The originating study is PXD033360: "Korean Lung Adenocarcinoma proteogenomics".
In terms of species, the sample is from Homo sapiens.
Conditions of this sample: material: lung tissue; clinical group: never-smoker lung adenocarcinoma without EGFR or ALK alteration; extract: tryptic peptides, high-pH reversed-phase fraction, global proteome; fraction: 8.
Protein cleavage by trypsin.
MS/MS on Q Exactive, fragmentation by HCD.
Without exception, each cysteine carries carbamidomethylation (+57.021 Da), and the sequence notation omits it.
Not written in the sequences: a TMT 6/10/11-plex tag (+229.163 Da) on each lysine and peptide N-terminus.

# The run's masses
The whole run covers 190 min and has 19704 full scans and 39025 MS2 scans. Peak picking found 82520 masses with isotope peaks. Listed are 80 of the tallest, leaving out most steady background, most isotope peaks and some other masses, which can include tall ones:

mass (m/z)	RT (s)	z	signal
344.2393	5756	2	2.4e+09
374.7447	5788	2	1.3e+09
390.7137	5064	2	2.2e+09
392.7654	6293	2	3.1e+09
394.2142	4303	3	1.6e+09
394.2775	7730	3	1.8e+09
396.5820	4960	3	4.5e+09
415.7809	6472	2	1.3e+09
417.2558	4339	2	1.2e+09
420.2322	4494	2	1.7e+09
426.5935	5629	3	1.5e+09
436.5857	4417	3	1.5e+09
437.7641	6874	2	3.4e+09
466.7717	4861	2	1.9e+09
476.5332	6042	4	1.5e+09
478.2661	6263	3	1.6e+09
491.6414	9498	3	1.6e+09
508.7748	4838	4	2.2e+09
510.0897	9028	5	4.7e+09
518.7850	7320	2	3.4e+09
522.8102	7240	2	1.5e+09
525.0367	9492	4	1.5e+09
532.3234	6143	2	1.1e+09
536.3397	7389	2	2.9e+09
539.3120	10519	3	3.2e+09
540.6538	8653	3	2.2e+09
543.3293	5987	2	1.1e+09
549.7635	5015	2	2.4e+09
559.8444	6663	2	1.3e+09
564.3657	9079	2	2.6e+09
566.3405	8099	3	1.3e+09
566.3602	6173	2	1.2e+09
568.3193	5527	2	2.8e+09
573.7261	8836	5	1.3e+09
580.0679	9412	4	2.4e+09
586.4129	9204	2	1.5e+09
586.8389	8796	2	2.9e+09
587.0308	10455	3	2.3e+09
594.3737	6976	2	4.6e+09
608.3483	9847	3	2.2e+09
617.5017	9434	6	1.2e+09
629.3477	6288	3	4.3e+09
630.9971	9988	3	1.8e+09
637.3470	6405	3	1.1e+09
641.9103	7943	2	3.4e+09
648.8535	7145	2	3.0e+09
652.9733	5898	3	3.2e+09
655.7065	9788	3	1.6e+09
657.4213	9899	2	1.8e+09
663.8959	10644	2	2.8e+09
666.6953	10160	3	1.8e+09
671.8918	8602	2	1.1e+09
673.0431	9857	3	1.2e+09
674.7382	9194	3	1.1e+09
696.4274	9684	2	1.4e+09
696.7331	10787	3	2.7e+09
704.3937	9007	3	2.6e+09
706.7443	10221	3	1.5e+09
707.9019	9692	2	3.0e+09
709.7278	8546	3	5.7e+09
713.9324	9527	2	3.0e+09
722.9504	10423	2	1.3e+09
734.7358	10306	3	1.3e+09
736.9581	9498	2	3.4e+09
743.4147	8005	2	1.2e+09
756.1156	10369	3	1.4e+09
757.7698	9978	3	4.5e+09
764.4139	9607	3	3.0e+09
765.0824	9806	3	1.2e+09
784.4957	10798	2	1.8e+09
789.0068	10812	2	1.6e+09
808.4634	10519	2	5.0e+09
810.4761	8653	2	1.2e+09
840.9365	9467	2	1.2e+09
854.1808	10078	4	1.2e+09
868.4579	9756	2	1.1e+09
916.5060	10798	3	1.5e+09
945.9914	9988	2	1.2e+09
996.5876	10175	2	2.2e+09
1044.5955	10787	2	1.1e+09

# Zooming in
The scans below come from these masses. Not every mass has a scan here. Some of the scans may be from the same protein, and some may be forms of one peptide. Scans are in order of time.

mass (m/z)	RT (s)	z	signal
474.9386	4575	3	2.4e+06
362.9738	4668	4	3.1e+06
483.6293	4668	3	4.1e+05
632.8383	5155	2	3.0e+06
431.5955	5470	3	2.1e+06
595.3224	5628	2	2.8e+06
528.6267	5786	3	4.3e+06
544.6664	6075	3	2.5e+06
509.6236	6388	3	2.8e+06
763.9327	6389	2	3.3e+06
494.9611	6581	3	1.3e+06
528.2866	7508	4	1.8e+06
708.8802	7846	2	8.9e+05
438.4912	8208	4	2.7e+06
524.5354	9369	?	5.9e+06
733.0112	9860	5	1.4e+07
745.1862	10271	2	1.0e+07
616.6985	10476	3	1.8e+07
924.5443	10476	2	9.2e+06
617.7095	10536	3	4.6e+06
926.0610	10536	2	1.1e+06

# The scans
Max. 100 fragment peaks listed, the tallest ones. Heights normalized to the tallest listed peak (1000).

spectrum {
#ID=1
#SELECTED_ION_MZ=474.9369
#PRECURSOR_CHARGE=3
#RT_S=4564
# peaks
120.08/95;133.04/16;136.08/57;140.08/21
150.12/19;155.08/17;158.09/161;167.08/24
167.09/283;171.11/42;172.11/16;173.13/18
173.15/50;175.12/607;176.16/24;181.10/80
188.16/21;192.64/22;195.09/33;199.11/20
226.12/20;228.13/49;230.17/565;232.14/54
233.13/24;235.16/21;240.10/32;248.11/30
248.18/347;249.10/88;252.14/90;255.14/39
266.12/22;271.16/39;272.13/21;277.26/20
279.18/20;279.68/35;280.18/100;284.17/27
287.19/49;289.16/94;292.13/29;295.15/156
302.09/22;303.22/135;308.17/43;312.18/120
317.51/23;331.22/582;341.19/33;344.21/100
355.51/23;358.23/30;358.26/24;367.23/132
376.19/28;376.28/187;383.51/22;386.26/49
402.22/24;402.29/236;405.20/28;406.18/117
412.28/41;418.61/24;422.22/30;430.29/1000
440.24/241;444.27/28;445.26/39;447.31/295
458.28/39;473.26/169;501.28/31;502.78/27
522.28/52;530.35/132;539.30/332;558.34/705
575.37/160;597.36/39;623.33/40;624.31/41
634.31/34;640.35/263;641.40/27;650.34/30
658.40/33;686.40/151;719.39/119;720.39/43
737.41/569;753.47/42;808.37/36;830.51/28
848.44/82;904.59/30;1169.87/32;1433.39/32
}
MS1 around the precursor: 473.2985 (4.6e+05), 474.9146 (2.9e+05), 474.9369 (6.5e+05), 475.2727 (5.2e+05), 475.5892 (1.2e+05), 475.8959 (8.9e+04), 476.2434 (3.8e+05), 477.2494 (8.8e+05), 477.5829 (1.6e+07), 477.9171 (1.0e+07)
Match: TVQQPTVQHR - confident, 99%
Peak labels:
- y1 +R, 175.12
- y2 +H, 312.18
- y3 +Q, 440.24
- y4 +V, 539.30
- y5 +T, 640.35
- y6 +P, 737.41
- y7 3+ +Q, 289.16
- b1 +T, 331.22
- b2 +V, 430.29
- b3 +Q, 558.34
- b4 +Q, 686.40
- y1-NH3, 158.09
- y2-NH3, 295.15
- y3-H2O, 422.22
- y4-NH3, 522.28
- y5-NH3, 623.33
- y6-H2O, 719.39
- y7-NH3, 848.44
- b2-H2O, 412.28
- a1, 303.22
- a2, 402.29
- a3, 530.35
- a4, 658.40
- internal PT-CO, 171.11
- internal PT-H2O, 181.10
- internal PT, 199.11
- internal QP, 226.12
- internal QH, 266.12
- tag ion, 230.17

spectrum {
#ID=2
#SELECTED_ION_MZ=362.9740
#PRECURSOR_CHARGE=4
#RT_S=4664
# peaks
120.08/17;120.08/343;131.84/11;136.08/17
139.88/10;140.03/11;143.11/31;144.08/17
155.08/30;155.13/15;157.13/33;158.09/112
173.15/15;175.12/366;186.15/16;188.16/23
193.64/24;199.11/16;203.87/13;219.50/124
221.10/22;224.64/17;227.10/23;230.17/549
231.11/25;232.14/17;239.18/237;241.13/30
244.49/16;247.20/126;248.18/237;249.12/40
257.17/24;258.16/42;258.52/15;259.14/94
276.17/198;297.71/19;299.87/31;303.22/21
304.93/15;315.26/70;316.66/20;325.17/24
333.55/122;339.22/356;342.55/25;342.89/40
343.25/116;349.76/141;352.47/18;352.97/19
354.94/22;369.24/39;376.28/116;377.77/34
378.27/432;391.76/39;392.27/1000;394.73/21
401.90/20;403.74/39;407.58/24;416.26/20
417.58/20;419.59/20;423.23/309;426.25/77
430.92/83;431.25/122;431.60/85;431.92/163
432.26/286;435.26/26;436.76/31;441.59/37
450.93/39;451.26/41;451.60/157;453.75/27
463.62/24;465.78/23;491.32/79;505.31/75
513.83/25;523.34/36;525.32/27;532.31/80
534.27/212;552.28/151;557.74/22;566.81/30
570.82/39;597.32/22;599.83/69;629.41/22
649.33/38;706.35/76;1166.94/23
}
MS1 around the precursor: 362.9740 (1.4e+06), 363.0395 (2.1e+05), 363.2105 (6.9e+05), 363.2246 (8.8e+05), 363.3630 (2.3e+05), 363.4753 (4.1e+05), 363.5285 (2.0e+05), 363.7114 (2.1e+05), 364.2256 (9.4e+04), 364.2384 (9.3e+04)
Match: RKGPEFTR - confident, 99%
Peak labels:
- y1 +R, 175.12
- y2 +T, 276.17
- y3 +F, 423.23
- y4 +E, 552.28
- y5 +P, 649.33
- y5 2+, 325.17
- y6 +G, 706.35
- y7 2+ +K, 532.31
- b1 2+ +R, 193.64
- b4 3+ +KGP, 299.87
- b5 2+ +E, 513.83
- b5 3+, 342.89
- y1-NH3, 158.09
- y2-H2O, 258.16
- y2-NH3, 259.14
- y4-H2O, 534.27
- b3-NH3 2+, 392.27
- b5-NH3 2+, 505.31
- immonium F, 120.08
- tag ion, 230.17

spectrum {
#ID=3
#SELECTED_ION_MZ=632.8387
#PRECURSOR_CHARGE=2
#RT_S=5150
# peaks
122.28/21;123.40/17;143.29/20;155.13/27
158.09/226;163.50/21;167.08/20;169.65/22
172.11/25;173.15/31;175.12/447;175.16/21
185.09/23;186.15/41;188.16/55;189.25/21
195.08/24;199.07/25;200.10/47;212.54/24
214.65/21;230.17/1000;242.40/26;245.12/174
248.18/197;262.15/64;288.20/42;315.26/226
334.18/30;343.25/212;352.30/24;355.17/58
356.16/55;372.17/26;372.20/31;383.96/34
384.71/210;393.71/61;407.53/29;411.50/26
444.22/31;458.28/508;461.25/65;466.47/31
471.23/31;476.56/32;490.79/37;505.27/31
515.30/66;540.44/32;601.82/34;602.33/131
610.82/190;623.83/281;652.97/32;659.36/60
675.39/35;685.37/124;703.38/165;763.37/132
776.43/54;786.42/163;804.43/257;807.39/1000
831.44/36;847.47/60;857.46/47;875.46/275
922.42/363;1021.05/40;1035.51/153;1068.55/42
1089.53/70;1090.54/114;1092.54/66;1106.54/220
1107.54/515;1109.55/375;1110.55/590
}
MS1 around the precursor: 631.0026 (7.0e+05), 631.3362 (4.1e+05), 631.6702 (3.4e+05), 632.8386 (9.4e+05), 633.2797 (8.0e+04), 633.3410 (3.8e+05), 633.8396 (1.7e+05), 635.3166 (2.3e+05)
Match: LDGSTTAQSR - confident, 99%
Peak labels:
- y1 +R, 175.12
- y2 +S, 262.15
- y4 +AQ, 461.25
- y8, 807.39
- y9 +D, 922.42
- b1 +L, 343.25
- b2 +D, 458.28
- b3 +G, 515.30
- b4 +S, 602.33
- b5 +T, 703.38
- b6 +T, 804.43
- b7 +A, 875.46
- y1-NH3, 158.09
- y2-NH3, 245.12
- y3-H2O, 372.20
- y4-NH3, 444.22
- b5-H2O, 685.37
- b6-H2O, 786.42
- b7-H2O, 857.46
- a1, 315.26
- a5, 675.39
- a6, 776.43
- a7, 847.47
- precursor-H2O 2+, 623.83
- internal AQ-CO, 172.11
- internal AQ, 200.10
- tag ion, 230.17

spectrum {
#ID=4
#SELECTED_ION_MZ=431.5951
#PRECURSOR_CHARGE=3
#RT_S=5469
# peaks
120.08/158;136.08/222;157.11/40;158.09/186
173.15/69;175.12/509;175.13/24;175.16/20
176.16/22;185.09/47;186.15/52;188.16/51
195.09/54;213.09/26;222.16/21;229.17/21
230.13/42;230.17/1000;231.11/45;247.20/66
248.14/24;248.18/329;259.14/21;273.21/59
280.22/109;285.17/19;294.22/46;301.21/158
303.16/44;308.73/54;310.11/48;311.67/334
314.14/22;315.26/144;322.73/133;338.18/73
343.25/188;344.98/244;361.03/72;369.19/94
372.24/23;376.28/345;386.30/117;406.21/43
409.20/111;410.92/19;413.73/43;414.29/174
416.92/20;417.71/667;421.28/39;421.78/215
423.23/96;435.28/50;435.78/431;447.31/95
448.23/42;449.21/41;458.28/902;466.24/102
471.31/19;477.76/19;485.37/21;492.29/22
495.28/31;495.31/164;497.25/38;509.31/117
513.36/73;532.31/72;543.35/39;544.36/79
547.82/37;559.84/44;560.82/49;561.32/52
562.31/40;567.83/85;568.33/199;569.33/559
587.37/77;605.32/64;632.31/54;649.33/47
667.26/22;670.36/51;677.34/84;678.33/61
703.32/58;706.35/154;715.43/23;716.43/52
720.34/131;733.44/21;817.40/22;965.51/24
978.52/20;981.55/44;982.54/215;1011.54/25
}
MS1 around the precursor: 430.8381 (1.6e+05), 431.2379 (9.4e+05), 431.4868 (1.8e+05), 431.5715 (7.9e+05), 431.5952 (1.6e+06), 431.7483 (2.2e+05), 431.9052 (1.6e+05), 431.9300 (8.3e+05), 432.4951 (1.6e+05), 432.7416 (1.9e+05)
Against scan 2, this peptide measures about 156.10 Da lighter. Recurring here: scan 2's y1, y3, y5 and y6. Shifted by that mass, divided by the ion's charge: that scan's b5 2+ to 435.78 (b4 2+ here).
Match: KGPEFTR - probable, 95%
Peak labels:
- y1 +R, 175.12
- y3 +FT, 423.23
- y5 +PE, 649.33
- y6 +G, 706.35
- b1 2+ +K, 294.22
- b2 2+ +G, 322.73
- b4 2+ +PE, 435.78
- b5 2+ +F, 509.31
- b6 2+ +T, 559.84
- y1-H2O, 157.11
- y1-NH3, 158.09
- y2-NH3, 259.14
- y3-NH3, 406.21
- immonium F, 120.08
- tag ion, 230.17

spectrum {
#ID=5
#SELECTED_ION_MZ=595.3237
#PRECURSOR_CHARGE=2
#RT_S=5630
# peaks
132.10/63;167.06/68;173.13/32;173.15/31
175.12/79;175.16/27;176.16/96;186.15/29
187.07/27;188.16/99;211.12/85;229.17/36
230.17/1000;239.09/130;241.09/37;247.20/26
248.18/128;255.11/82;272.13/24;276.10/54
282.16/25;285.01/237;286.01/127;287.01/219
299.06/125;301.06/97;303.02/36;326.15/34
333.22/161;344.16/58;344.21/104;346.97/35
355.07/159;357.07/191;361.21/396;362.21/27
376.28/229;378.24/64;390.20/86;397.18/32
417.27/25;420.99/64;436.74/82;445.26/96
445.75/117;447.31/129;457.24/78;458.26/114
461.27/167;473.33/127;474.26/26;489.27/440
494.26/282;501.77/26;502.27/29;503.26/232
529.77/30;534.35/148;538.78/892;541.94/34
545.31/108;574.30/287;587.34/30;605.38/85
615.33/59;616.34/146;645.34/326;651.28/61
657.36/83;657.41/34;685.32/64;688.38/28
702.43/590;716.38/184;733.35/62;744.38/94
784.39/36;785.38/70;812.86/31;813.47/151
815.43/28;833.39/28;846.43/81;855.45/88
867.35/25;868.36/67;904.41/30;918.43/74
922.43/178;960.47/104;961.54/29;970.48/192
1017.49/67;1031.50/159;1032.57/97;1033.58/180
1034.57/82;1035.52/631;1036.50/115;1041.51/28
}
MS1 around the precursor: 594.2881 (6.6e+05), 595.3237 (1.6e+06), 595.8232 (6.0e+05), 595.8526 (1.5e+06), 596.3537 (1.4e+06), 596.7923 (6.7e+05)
Match: NTEAARDAI - confident, 99%
Peak labels:
- y1 +I, 132.10
- y4 +RDA, 474.26
- y5 +A, 545.31
- y6 +A, 616.34
- y8 +TE, 846.43
- b1 +N, 344.21
- b2 +T, 445.26
- b3 +E, 574.30
- b4 +A, 645.34
- b5 +A, 716.38
- b6 2+ +R, 436.74
- b7 2+ +D, 494.26
- b8 2+ +A, 529.77
- y4-NH3, 457.24
- b6-NH3, 855.45
- b7-NH3, 970.48
- b8-NH3, 1041.51
- a2, 417.27
- a5, 688.38
- tag ion, 230.17

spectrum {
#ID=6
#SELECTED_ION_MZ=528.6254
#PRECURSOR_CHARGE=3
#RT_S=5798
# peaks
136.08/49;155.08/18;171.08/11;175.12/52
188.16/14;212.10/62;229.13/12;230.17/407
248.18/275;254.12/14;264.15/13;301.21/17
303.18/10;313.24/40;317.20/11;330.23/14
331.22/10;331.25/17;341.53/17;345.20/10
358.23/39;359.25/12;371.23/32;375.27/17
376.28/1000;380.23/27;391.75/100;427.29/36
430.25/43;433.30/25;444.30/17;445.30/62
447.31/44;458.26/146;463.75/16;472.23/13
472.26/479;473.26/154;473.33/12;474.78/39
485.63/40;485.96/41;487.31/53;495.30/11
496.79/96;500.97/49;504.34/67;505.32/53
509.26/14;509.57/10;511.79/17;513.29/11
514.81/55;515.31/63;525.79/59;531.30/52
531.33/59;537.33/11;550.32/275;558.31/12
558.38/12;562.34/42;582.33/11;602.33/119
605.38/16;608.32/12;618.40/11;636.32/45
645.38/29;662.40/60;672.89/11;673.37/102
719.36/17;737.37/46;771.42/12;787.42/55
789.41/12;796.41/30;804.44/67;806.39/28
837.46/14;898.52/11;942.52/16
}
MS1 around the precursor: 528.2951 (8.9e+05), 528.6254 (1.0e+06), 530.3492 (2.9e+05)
Match: QDYTSPGTQK as its M+1 isotope - probable, 90%
Peak labels:
- y1 +K, 376.28
- y2 +Q, 504.34
- y3 +T, 605.38
- y4 +G, 662.40
- y5 2+ +P, 380.23
- b1 +Q, 358.23
- b2 +D, 473.26
- b3 +Y, 636.32
- b4 +T, 737.37
- y1-NH3, 359.25
- y2-NH3, 487.31
- y4-NH3, 645.38
- y5-H2O 2+, 371.23
- b4-H2O, 719.36
- b5-H2O, 806.39
- a1, 330.23
- a3, 608.32
- immonium Y, 136.08
- tag ion, 230.17

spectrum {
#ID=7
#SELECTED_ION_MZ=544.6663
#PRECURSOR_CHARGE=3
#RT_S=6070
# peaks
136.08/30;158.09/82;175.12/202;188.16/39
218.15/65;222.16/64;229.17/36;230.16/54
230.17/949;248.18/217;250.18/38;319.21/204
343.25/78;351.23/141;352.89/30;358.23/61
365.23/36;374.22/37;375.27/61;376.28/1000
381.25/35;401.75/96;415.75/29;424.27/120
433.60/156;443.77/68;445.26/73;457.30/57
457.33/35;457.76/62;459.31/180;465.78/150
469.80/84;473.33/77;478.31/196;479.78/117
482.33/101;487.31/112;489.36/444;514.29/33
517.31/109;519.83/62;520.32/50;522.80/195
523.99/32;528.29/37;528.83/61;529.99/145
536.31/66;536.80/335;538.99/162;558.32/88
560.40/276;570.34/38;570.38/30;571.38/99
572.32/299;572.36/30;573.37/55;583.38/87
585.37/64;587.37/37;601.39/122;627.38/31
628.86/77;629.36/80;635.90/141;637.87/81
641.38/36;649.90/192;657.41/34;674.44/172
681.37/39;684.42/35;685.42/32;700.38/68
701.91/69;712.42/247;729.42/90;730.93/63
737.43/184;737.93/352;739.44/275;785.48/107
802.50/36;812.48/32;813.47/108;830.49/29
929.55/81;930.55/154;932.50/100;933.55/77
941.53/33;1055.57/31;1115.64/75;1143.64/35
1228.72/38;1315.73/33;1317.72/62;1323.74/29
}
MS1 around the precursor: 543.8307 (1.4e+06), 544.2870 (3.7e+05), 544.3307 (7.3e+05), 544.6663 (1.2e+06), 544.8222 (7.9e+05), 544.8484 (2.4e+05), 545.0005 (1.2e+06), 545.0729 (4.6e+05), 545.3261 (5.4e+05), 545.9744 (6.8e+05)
Match: LRTETQNALK - confident, 99%
Peak labels:
- y1 +K, 376.28
- y2 +L, 489.36
- y3 +A, 560.40
- y4 +N, 674.44
- y5 +Q, 802.50
- y5 2+, 401.75
- b1 +L, 343.25
- b2 2+ +R, 250.18
- b4 2+ +TE, 365.23
- b5 +T, 830.49
- b5 2+, 415.75
- b6 2+ +Q, 479.78
- b7 2+ +N, 536.80
- b8 +A, 1143.64
- b8 2+, 572.32
- b9 2+ +L, 628.86
- y4-NH3, 657.41
- y5-NH3, 785.48
- y8-H2O 2+, 558.32
- b2-NH3, 482.33
- b3-NH3, 583.38
- b4-NH3, 712.42
- b5-H2O, 812.48
- b5-NH3, 813.47
- b6-NH3, 941.53
- b7-NH3, 1055.57
- b7-NH3 2+, 528.29
- a8, 1115.64
- precursor-NH3 3+, 538.99
- tag ion, 230.17
- b9 2+ isotope, 629.36

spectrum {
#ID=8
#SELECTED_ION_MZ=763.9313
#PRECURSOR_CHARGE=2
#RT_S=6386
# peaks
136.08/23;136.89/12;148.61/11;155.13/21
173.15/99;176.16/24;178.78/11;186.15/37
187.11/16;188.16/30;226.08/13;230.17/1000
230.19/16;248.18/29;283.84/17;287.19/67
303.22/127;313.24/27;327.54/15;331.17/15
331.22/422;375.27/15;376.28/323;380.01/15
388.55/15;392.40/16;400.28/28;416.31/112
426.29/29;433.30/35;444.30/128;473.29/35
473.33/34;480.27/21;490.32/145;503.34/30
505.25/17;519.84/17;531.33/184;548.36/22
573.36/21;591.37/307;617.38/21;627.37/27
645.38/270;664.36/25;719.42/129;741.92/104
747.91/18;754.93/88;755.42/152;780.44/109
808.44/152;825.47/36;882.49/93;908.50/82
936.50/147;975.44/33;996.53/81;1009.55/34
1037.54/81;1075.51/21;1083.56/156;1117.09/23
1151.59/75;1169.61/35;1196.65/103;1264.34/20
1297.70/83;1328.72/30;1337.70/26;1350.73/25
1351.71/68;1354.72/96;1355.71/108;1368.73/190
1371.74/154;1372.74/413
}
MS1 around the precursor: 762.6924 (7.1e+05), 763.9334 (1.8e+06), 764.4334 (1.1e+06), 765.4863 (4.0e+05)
Match: TLSNYQTNK - confident, 99%
Peak labels:
- y1 +K, 376.28
- y2 +N, 490.32
- y3 +T, 591.37
- y4 +Q, 719.42
- y5 +Y, 882.49
- y6 +N, 996.53
- y7 +S, 1083.56
- y8 +L, 1196.65
- b1 +T, 331.22
- b2 +L, 444.30
- b3 +S, 531.33
- b4 +N, 645.38
- b5 +Y, 808.44
- b6 +Q, 936.50
- b7 +T, 1037.54
- b8 +N, 1151.59
- y2-NH3, 473.29
- y3-H2O, 573.36
- b2-H2O, 426.29
- b4-H2O, 627.37
- a1, 303.22
- a2, 416.31
- a3, 503.34
- a4, 617.38
- a5, 780.44
- a6, 908.50
- a7, 1009.55
- precursor-H2O 2+, 754.93
- precursor-NH3 2+, 755.42
- immonium Y, 136.08
- tag ion, 230.17

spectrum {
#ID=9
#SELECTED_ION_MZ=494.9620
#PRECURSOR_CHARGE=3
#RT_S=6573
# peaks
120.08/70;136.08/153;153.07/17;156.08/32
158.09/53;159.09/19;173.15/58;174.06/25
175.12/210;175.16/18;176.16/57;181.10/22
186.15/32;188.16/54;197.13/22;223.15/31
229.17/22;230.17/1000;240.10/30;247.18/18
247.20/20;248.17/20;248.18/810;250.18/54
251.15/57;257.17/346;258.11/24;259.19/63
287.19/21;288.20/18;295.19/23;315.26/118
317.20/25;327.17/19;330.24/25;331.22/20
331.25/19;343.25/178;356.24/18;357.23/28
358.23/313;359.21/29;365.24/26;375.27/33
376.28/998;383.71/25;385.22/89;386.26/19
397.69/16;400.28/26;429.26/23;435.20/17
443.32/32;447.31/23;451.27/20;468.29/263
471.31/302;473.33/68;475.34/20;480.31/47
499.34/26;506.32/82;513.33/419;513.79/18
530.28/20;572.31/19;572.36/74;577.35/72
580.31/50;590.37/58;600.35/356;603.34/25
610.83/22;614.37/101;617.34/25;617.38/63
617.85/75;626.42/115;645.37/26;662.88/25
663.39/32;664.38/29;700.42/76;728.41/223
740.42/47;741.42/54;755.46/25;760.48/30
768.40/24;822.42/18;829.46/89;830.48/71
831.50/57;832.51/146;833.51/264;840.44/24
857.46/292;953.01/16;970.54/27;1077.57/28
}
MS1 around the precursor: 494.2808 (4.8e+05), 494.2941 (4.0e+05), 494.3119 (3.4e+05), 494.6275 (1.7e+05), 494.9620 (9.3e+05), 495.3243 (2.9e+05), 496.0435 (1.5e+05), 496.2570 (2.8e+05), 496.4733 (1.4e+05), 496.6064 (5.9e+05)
Match: QLEQELHK - confident, 99%
Peak labels:
- y1 +K, 376.28
- y2 +H, 513.33
- y2 2+, 257.17
- y3 +L, 626.42
- y4 +E, 755.46
- b1 +Q, 358.23
- b2 +L, 471.31
- b3 +E, 600.35
- b4 +Q, 728.41
- b5 +E, 857.46
- b6 +L, 970.54
- a1, 330.24
- a2, 443.32
- a3, 572.36
- a4, 700.42
- a5, 829.46
- tag ion, 230.17

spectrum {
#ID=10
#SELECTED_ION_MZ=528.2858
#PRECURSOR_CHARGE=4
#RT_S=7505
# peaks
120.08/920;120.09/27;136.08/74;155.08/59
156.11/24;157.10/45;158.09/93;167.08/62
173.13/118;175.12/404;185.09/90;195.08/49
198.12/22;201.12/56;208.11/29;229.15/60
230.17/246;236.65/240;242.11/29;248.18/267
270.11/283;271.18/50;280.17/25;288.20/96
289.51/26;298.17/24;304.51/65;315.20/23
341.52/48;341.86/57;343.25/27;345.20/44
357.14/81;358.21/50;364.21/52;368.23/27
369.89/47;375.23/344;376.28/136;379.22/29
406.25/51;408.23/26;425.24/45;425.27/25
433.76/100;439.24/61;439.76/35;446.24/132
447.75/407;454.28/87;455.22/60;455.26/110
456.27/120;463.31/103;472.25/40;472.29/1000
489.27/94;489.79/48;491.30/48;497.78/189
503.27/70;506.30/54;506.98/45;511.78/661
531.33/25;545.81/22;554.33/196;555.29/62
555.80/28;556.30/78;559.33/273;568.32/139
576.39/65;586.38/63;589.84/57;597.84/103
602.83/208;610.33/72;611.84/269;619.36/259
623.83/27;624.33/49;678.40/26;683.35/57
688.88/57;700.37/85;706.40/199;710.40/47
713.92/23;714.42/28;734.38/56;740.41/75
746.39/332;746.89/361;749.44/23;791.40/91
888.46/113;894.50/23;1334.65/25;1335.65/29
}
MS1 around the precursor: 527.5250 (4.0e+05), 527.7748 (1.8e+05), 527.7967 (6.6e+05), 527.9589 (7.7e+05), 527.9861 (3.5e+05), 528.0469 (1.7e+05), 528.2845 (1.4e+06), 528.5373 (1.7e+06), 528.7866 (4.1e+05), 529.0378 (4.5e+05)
Match: IEREHQISPGDFPSLR - confident, 99%
Peak labels:
- y1 +R, 175.12
- y2 +L, 288.20
- y3 +S, 375.23
- y4 +P, 472.29
- y4 2+, 236.65
- y5 +F, 619.36
- y6 +D, 734.38
- y7 +G, 791.40
- y8 +P, 888.46
- b1 +I, 343.25
- b4 2+ +ERE, 379.22
- b5 +H, 894.50
- b5 2+, 447.75
- b6 2+ +Q, 511.78
- b6 3+, 341.52
- b7 2+ +I, 568.32
- b8 2+ +S, 611.84
- b8 3+, 408.23
- b10 2+ +PG, 688.88
- b11 2+ +D, 746.39
- y1-NH3, 158.09
- y2-NH3, 271.18
- y3-NH3, 358.21
- y4-H2O, 454.28
- y4-NH3, 455.26
- b4-NH3, 740.41
- b5-NH3 2+, 439.24
- b6-NH3 2+, 503.27
- b8-H2O 2+, 602.83
- internal PG, 155.08
- internal SP-CO, 157.10
- internal SP-H2O, 167.08
- internal IS-CO, 173.13
- internal SP, 185.09
- internal IS, 201.12
- internal SPG, 242.11
- internal PGD, 270.11
- internal ISP-H2O, 280.17
- internal ISP, 298.17
- internal SPGD, 357.14
- immonium F, 120.08
- tag ion, 230.17
- b6 3+ isotope, 341.86
- b11 2+ isotope, 746.89

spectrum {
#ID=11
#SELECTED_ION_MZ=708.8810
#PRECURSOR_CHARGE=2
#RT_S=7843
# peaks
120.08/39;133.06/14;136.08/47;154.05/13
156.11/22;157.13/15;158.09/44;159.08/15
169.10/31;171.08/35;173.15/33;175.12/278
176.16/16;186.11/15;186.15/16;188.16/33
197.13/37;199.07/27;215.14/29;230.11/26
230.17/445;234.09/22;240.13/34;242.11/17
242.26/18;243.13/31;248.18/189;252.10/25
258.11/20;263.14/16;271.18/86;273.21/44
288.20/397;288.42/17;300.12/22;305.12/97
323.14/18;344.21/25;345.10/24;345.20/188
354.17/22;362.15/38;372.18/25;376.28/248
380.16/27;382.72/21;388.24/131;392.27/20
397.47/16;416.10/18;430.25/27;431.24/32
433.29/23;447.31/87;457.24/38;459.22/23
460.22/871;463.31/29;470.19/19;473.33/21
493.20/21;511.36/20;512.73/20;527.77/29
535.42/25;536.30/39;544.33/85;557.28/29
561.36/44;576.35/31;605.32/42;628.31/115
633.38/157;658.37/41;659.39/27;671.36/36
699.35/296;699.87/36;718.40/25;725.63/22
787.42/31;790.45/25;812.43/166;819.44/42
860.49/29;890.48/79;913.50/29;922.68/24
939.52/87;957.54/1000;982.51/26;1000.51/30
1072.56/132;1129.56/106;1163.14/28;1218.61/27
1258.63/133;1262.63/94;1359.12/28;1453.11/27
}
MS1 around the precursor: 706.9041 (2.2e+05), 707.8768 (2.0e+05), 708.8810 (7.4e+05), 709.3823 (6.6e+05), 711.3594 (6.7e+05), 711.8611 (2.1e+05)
Match: DDPAAITSEIR - confident, 99%
Peak labels:
- y1 +R, 175.12
- y2 +I, 288.20
- y5 +TSE, 605.32
- y6 +I, 718.40
- y9 +PAA, 957.54
- y10 +D, 1072.56
- b1 +D, 345.20
- b2 +D, 460.22
- b3 +P, 557.28
- b4 +A, 628.31
- b5 +A, 699.35
- b6 +I, 812.43
- b8 +TS, 1000.51
- b9 +E, 1129.56
- y1-NH3, 158.09
- y2-NH3, 271.18
- y9-H2O, 939.52
- b8-H2O, 982.51
- a5, 671.36
- precursor-H2O 2+, 699.87
- internal PA, 169.10
- internal IT-H2O, 197.13
- internal IT, 215.14
- internal PAA, 240.13
- internal EI, 243.13
- tag ion, 230.17

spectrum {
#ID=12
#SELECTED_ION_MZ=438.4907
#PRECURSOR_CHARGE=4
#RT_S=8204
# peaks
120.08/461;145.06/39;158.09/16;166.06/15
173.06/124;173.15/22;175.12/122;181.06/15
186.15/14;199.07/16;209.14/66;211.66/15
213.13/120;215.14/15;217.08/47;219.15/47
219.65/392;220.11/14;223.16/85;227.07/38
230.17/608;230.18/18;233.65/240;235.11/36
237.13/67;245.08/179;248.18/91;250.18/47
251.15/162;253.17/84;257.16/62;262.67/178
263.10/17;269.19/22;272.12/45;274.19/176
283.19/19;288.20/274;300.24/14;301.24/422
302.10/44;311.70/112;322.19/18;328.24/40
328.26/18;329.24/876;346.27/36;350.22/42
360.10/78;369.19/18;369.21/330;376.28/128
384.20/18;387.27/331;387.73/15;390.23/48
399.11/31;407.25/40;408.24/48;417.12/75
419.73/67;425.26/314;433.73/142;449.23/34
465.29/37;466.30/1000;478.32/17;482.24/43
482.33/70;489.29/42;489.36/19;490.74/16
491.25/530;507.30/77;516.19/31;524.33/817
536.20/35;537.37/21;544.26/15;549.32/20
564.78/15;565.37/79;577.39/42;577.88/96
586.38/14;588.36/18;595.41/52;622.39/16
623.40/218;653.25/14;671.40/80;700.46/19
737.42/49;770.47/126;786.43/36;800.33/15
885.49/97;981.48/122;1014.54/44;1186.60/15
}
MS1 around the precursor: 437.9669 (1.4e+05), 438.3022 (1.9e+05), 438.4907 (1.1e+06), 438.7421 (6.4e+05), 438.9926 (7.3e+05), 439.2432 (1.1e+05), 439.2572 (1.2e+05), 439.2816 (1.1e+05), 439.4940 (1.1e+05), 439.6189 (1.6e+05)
Match: VHVGDEDFVHLRV - confident, 99%
Peak labels:
- y2 +RV, 274.19
- y3 +L, 387.27
- y4 +H, 524.33
- y4 2+, 262.67
- y5 +V, 623.40
- y6 +F, 770.47
- y7 +D, 885.49
- y8 +E, 1014.54
- b1 +V, 329.24
- b2 +H, 466.30
- b2 2+, 233.65
- b3 +V, 565.37
- b3 2+, 283.19
- b4 +G, 622.39
- b4 2+, 311.70
- b5 +D, 737.42
- b5 2+, 369.21
- b6 2+ +E, 433.73
- b7 +D, 981.48
- b7 2+, 491.25
- b8 2+ +F, 564.78
- y2-NH3, 257.16
- y4-NH3, 507.30
- b7-H2O 2+, 482.24
- a1, 301.24
- a3, 537.37
- internal GD-CO, 145.06
- internal GD, 173.06
- internal HV-CO, 209.14
- internal DE-CO, 217.08
- internal HL-CO, 223.16
- internal DE-H2O, 227.07
- internal DF-CO, 235.11
- internal HV, 237.13
- internal DE, 245.08
- internal HL, 251.15
- internal DF, 263.10
- internal VGD, 272.12
- internal GDE, 302.10
- internal VHL, 350.22
- internal DED, 360.10
- internal FVH, 384.20
- internal HLR, 407.25
- internal GDED, 417.12
- immonium F, 120.08
- tag ion, 230.17

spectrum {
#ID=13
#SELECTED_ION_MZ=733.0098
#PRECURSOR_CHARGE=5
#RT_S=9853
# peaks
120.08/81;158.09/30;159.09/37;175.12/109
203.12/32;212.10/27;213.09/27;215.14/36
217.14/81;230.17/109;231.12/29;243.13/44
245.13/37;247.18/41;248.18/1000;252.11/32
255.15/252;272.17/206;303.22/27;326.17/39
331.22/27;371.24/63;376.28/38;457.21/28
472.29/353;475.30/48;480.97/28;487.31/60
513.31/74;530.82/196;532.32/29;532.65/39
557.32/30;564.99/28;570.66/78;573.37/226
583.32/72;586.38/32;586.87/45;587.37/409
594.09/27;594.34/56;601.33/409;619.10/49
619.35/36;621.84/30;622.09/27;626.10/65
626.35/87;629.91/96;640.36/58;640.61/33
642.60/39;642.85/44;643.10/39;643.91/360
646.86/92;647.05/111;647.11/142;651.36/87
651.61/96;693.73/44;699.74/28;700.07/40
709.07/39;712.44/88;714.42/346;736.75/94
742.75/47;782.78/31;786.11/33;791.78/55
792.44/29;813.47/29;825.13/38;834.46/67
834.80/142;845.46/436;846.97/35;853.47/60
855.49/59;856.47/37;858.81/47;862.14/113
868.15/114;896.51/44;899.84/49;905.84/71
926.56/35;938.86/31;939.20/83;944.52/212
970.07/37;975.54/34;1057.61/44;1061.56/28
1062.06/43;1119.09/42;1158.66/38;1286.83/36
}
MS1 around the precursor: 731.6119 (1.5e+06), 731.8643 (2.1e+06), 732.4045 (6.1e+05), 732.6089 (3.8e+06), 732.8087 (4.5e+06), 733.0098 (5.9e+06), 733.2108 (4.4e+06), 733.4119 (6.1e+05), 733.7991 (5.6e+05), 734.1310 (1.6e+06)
Match: no peptide assigned

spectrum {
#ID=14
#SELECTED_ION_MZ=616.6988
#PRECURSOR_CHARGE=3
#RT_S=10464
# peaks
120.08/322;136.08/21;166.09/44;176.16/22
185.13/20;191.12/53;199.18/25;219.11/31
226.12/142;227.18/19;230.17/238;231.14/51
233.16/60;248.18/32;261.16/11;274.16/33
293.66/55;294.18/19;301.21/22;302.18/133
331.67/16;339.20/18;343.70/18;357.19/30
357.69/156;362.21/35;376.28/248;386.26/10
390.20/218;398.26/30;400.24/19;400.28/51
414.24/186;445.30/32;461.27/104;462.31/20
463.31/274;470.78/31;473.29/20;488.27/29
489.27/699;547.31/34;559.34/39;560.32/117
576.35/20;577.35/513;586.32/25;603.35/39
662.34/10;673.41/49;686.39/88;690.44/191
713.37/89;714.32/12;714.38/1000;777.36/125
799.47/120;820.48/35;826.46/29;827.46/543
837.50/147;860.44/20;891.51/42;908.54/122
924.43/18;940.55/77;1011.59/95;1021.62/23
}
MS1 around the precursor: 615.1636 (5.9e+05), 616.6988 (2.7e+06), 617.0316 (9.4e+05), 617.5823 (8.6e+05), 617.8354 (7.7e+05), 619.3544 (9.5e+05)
Match: CVPQIIAFLNSK - confident, 99%
Peak labels:
- y1 +K, 376.28
- y2 +S, 463.31
- y3 +N, 577.35
- y4 +L, 690.44
- y5 +F, 837.50
- y6 +A, 908.54
- y7 +I, 1021.62
- b1 +C, 390.20
- b2 +V, 489.27
- b3 +P, 586.32
- b4 +Q, 714.38
- b5 +I, 827.46
- b6 +I, 940.55
- b7 +A, 1011.59
- y2-H2O, 445.30
- y3-H2O, 559.34
- y3-NH3, 560.32
- y4-NH3, 673.41
- y5-NH3, 820.48
- y6-NH3, 891.51
- a1, 362.21
- a2, 461.27
- a4, 686.39
- a5, 799.47
- internal IA, 185.13
- internal AF-CO, 191.12
- internal II-CO, 199.18
- internal AF, 219.11
- internal PQ, 226.12
- internal II, 227.18
- internal FL-CO, 233.16
- internal FL, 261.16
- internal PQI, 339.20
- immonium F, 120.08
- tag ion, 230.17

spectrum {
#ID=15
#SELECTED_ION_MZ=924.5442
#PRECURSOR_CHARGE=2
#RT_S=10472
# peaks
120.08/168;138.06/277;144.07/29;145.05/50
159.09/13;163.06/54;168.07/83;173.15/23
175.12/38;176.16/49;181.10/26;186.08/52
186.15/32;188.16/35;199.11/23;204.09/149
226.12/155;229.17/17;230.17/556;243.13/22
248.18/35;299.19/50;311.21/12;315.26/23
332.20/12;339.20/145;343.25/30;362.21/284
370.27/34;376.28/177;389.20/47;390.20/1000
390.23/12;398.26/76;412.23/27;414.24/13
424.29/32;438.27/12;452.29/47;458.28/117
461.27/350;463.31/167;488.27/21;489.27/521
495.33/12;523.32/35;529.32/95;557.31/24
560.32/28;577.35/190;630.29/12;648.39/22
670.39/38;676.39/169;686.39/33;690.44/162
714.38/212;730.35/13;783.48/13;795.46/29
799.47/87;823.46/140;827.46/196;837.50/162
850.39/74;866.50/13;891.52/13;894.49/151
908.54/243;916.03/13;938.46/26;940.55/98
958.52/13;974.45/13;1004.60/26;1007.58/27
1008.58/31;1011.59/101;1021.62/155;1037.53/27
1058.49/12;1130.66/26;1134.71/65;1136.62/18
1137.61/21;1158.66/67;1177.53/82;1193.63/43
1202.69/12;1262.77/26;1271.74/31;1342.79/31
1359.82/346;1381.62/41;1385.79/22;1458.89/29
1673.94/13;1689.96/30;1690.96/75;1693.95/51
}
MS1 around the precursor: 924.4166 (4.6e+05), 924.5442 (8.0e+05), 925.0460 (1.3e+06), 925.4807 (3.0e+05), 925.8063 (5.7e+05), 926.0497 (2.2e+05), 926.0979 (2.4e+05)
The same neutral mass as scan 14, in a different charge state and at about the same time. Shared peaks include that scan's b7, y1, y2, y3, y4, y5, y6 and y7.
Match: CVPQIIAFLNSK - confident, 99%
Peak labels:
- y1 +K, 376.28
- y2 +S, 463.31
- y3 +N, 577.35
- y4 +L, 690.44
- y5 +F, 837.50
- y6 +A, 908.54
- y7 +I, 1021.62
- y8 +I, 1134.71
- y9 +Q, 1262.77
- y10 +P, 1359.82
- y11 +V, 1458.89
- b1 +C, 390.20
- b2 +V, 489.27
- b4 +PQ, 714.38
- b5 +I, 827.46
- b6 +I, 940.55
- b7 +A, 1011.59
- b8 +F, 1158.66
- b9 +L, 1271.74
- b10 +N, 1385.79
- y3-NH3, 560.32
- y6-NH3, 891.52
- y7-NH3, 1004.60
- y10-NH3, 1342.79
- a1, 362.21
- a2, 461.27
- a4, 686.39
- a5, 799.47
- a8, 1130.66
- precursor-NH3 2+, 916.03
- internal PQ, 226.12
- internal IAF, 332.20
- internal PQI, 339.20
- internal VPQI, 438.27
- internal PQII, 452.29
- internal PQIIA, 523.32
- internal PQIIAF, 670.39
- immonium F, 120.08
- tag ion, 230.17

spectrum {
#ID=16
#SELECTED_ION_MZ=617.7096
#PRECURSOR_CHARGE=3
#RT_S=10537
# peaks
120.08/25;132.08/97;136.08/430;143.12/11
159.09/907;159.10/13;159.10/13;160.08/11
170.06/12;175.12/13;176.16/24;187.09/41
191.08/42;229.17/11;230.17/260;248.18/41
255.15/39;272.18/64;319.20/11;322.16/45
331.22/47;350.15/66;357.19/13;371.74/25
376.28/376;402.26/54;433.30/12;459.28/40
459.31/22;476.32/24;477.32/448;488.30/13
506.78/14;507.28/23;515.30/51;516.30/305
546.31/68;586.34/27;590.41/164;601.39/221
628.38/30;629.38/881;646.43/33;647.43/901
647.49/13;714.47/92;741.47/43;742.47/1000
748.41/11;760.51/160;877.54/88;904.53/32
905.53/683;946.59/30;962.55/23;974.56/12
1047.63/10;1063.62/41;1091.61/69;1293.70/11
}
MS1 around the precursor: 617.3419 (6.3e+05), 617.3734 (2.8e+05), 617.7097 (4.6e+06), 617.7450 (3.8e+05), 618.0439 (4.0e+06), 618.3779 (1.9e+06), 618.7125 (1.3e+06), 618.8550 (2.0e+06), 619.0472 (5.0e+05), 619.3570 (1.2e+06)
Match: TAGGLIYWIGLTK - confident, 99%
Peak labels:
- y1 +K, 376.28
- y2 +T, 477.32
- y3 +L, 590.41
- y4 +G, 647.43
- y5 +I, 760.51
- y6 +W, 946.59
- b1 +T, 331.22
- b2 +A, 402.26
- b3 +G, 459.28
- b4 +G, 516.30
- b5 +L, 629.38
- b6 +I, 742.47
- b7 +Y, 905.53
- b8 +W, 1091.61
- y2-H2O, 459.31
- a4, 488.30
- a5, 601.39
- a6, 714.47
- a7, 877.54
- a8, 1063.62
- internal YW-CO, 322.16
- internal YW, 350.15
- internal WIG, 357.19
- immonium Y, 136.08
- immonium W, 159.09
- tag ion, 230.17

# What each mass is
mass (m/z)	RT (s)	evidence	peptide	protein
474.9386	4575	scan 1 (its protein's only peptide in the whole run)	TVQQPTVQHR	MATN2 (rests on one peptide)
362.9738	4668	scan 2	RKGPEFTR	RPRD1B
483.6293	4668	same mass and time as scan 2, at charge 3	RKGPEFTR	RPRD1B
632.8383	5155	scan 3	LDGSTTAQSR	ATRX
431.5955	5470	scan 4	KGPEFTR	RPRD1B
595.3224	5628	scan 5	NTEAARDAI	HDLBP
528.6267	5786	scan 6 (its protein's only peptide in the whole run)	QDYTSPGTQK as its M+1 isotope	TAF2 (rests on one peptide)
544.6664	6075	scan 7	LRTETQNALK	ATRX
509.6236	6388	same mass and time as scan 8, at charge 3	TLSNYQTNK	CSTB
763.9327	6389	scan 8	TLSNYQTNK	CSTB
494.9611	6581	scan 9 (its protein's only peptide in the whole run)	QLEQELHK	MCRS1 (rests on one peptide)
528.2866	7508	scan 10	IEREHQISPGDFPSLR	EHD1
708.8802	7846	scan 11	DDPAAITSEIR	UFL1
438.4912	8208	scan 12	VHVGDEDFVHLRV	CSTB
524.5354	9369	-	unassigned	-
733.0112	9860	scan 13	unassigned	-
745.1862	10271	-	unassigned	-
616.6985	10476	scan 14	CVPQIIAFLNSK	UFL1
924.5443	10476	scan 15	CVPQIIAFLNSK	UFL1
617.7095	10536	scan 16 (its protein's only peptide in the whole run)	TAGGLIYWIGLTK	CD207 (rests on one peptide)
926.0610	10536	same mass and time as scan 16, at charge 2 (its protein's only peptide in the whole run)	TAGGLIYWIGLTK	CD207 (rests on one peptide)

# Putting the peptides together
- Scans 2 and 4: 2 peptides of Regulation of nuclear pre-mRNA domain-containing protein 1B (RPRD1B, Q9NQG5). These scans cover residues 72-79 of its 326 residues.
- Scans 3 and 7: 2 peptides of Transcriptional regulator ATRX (ATRX, P46100). These scans cover residues 1489-1498 and 2086-2095 of its 2492 residues.
- Scans 8 and 12: 2 peptides of Cystatin-B (CSTB, P04080). These scans cover residues 57-69 and 81-89 of its 98 residues.
- Scans 11, 14 and 15: 2 peptides of E3 UFM1-protein ligase 1 (UFL1, O94874). These scans cover residues 598-608 and 708-719 of its 794 residues.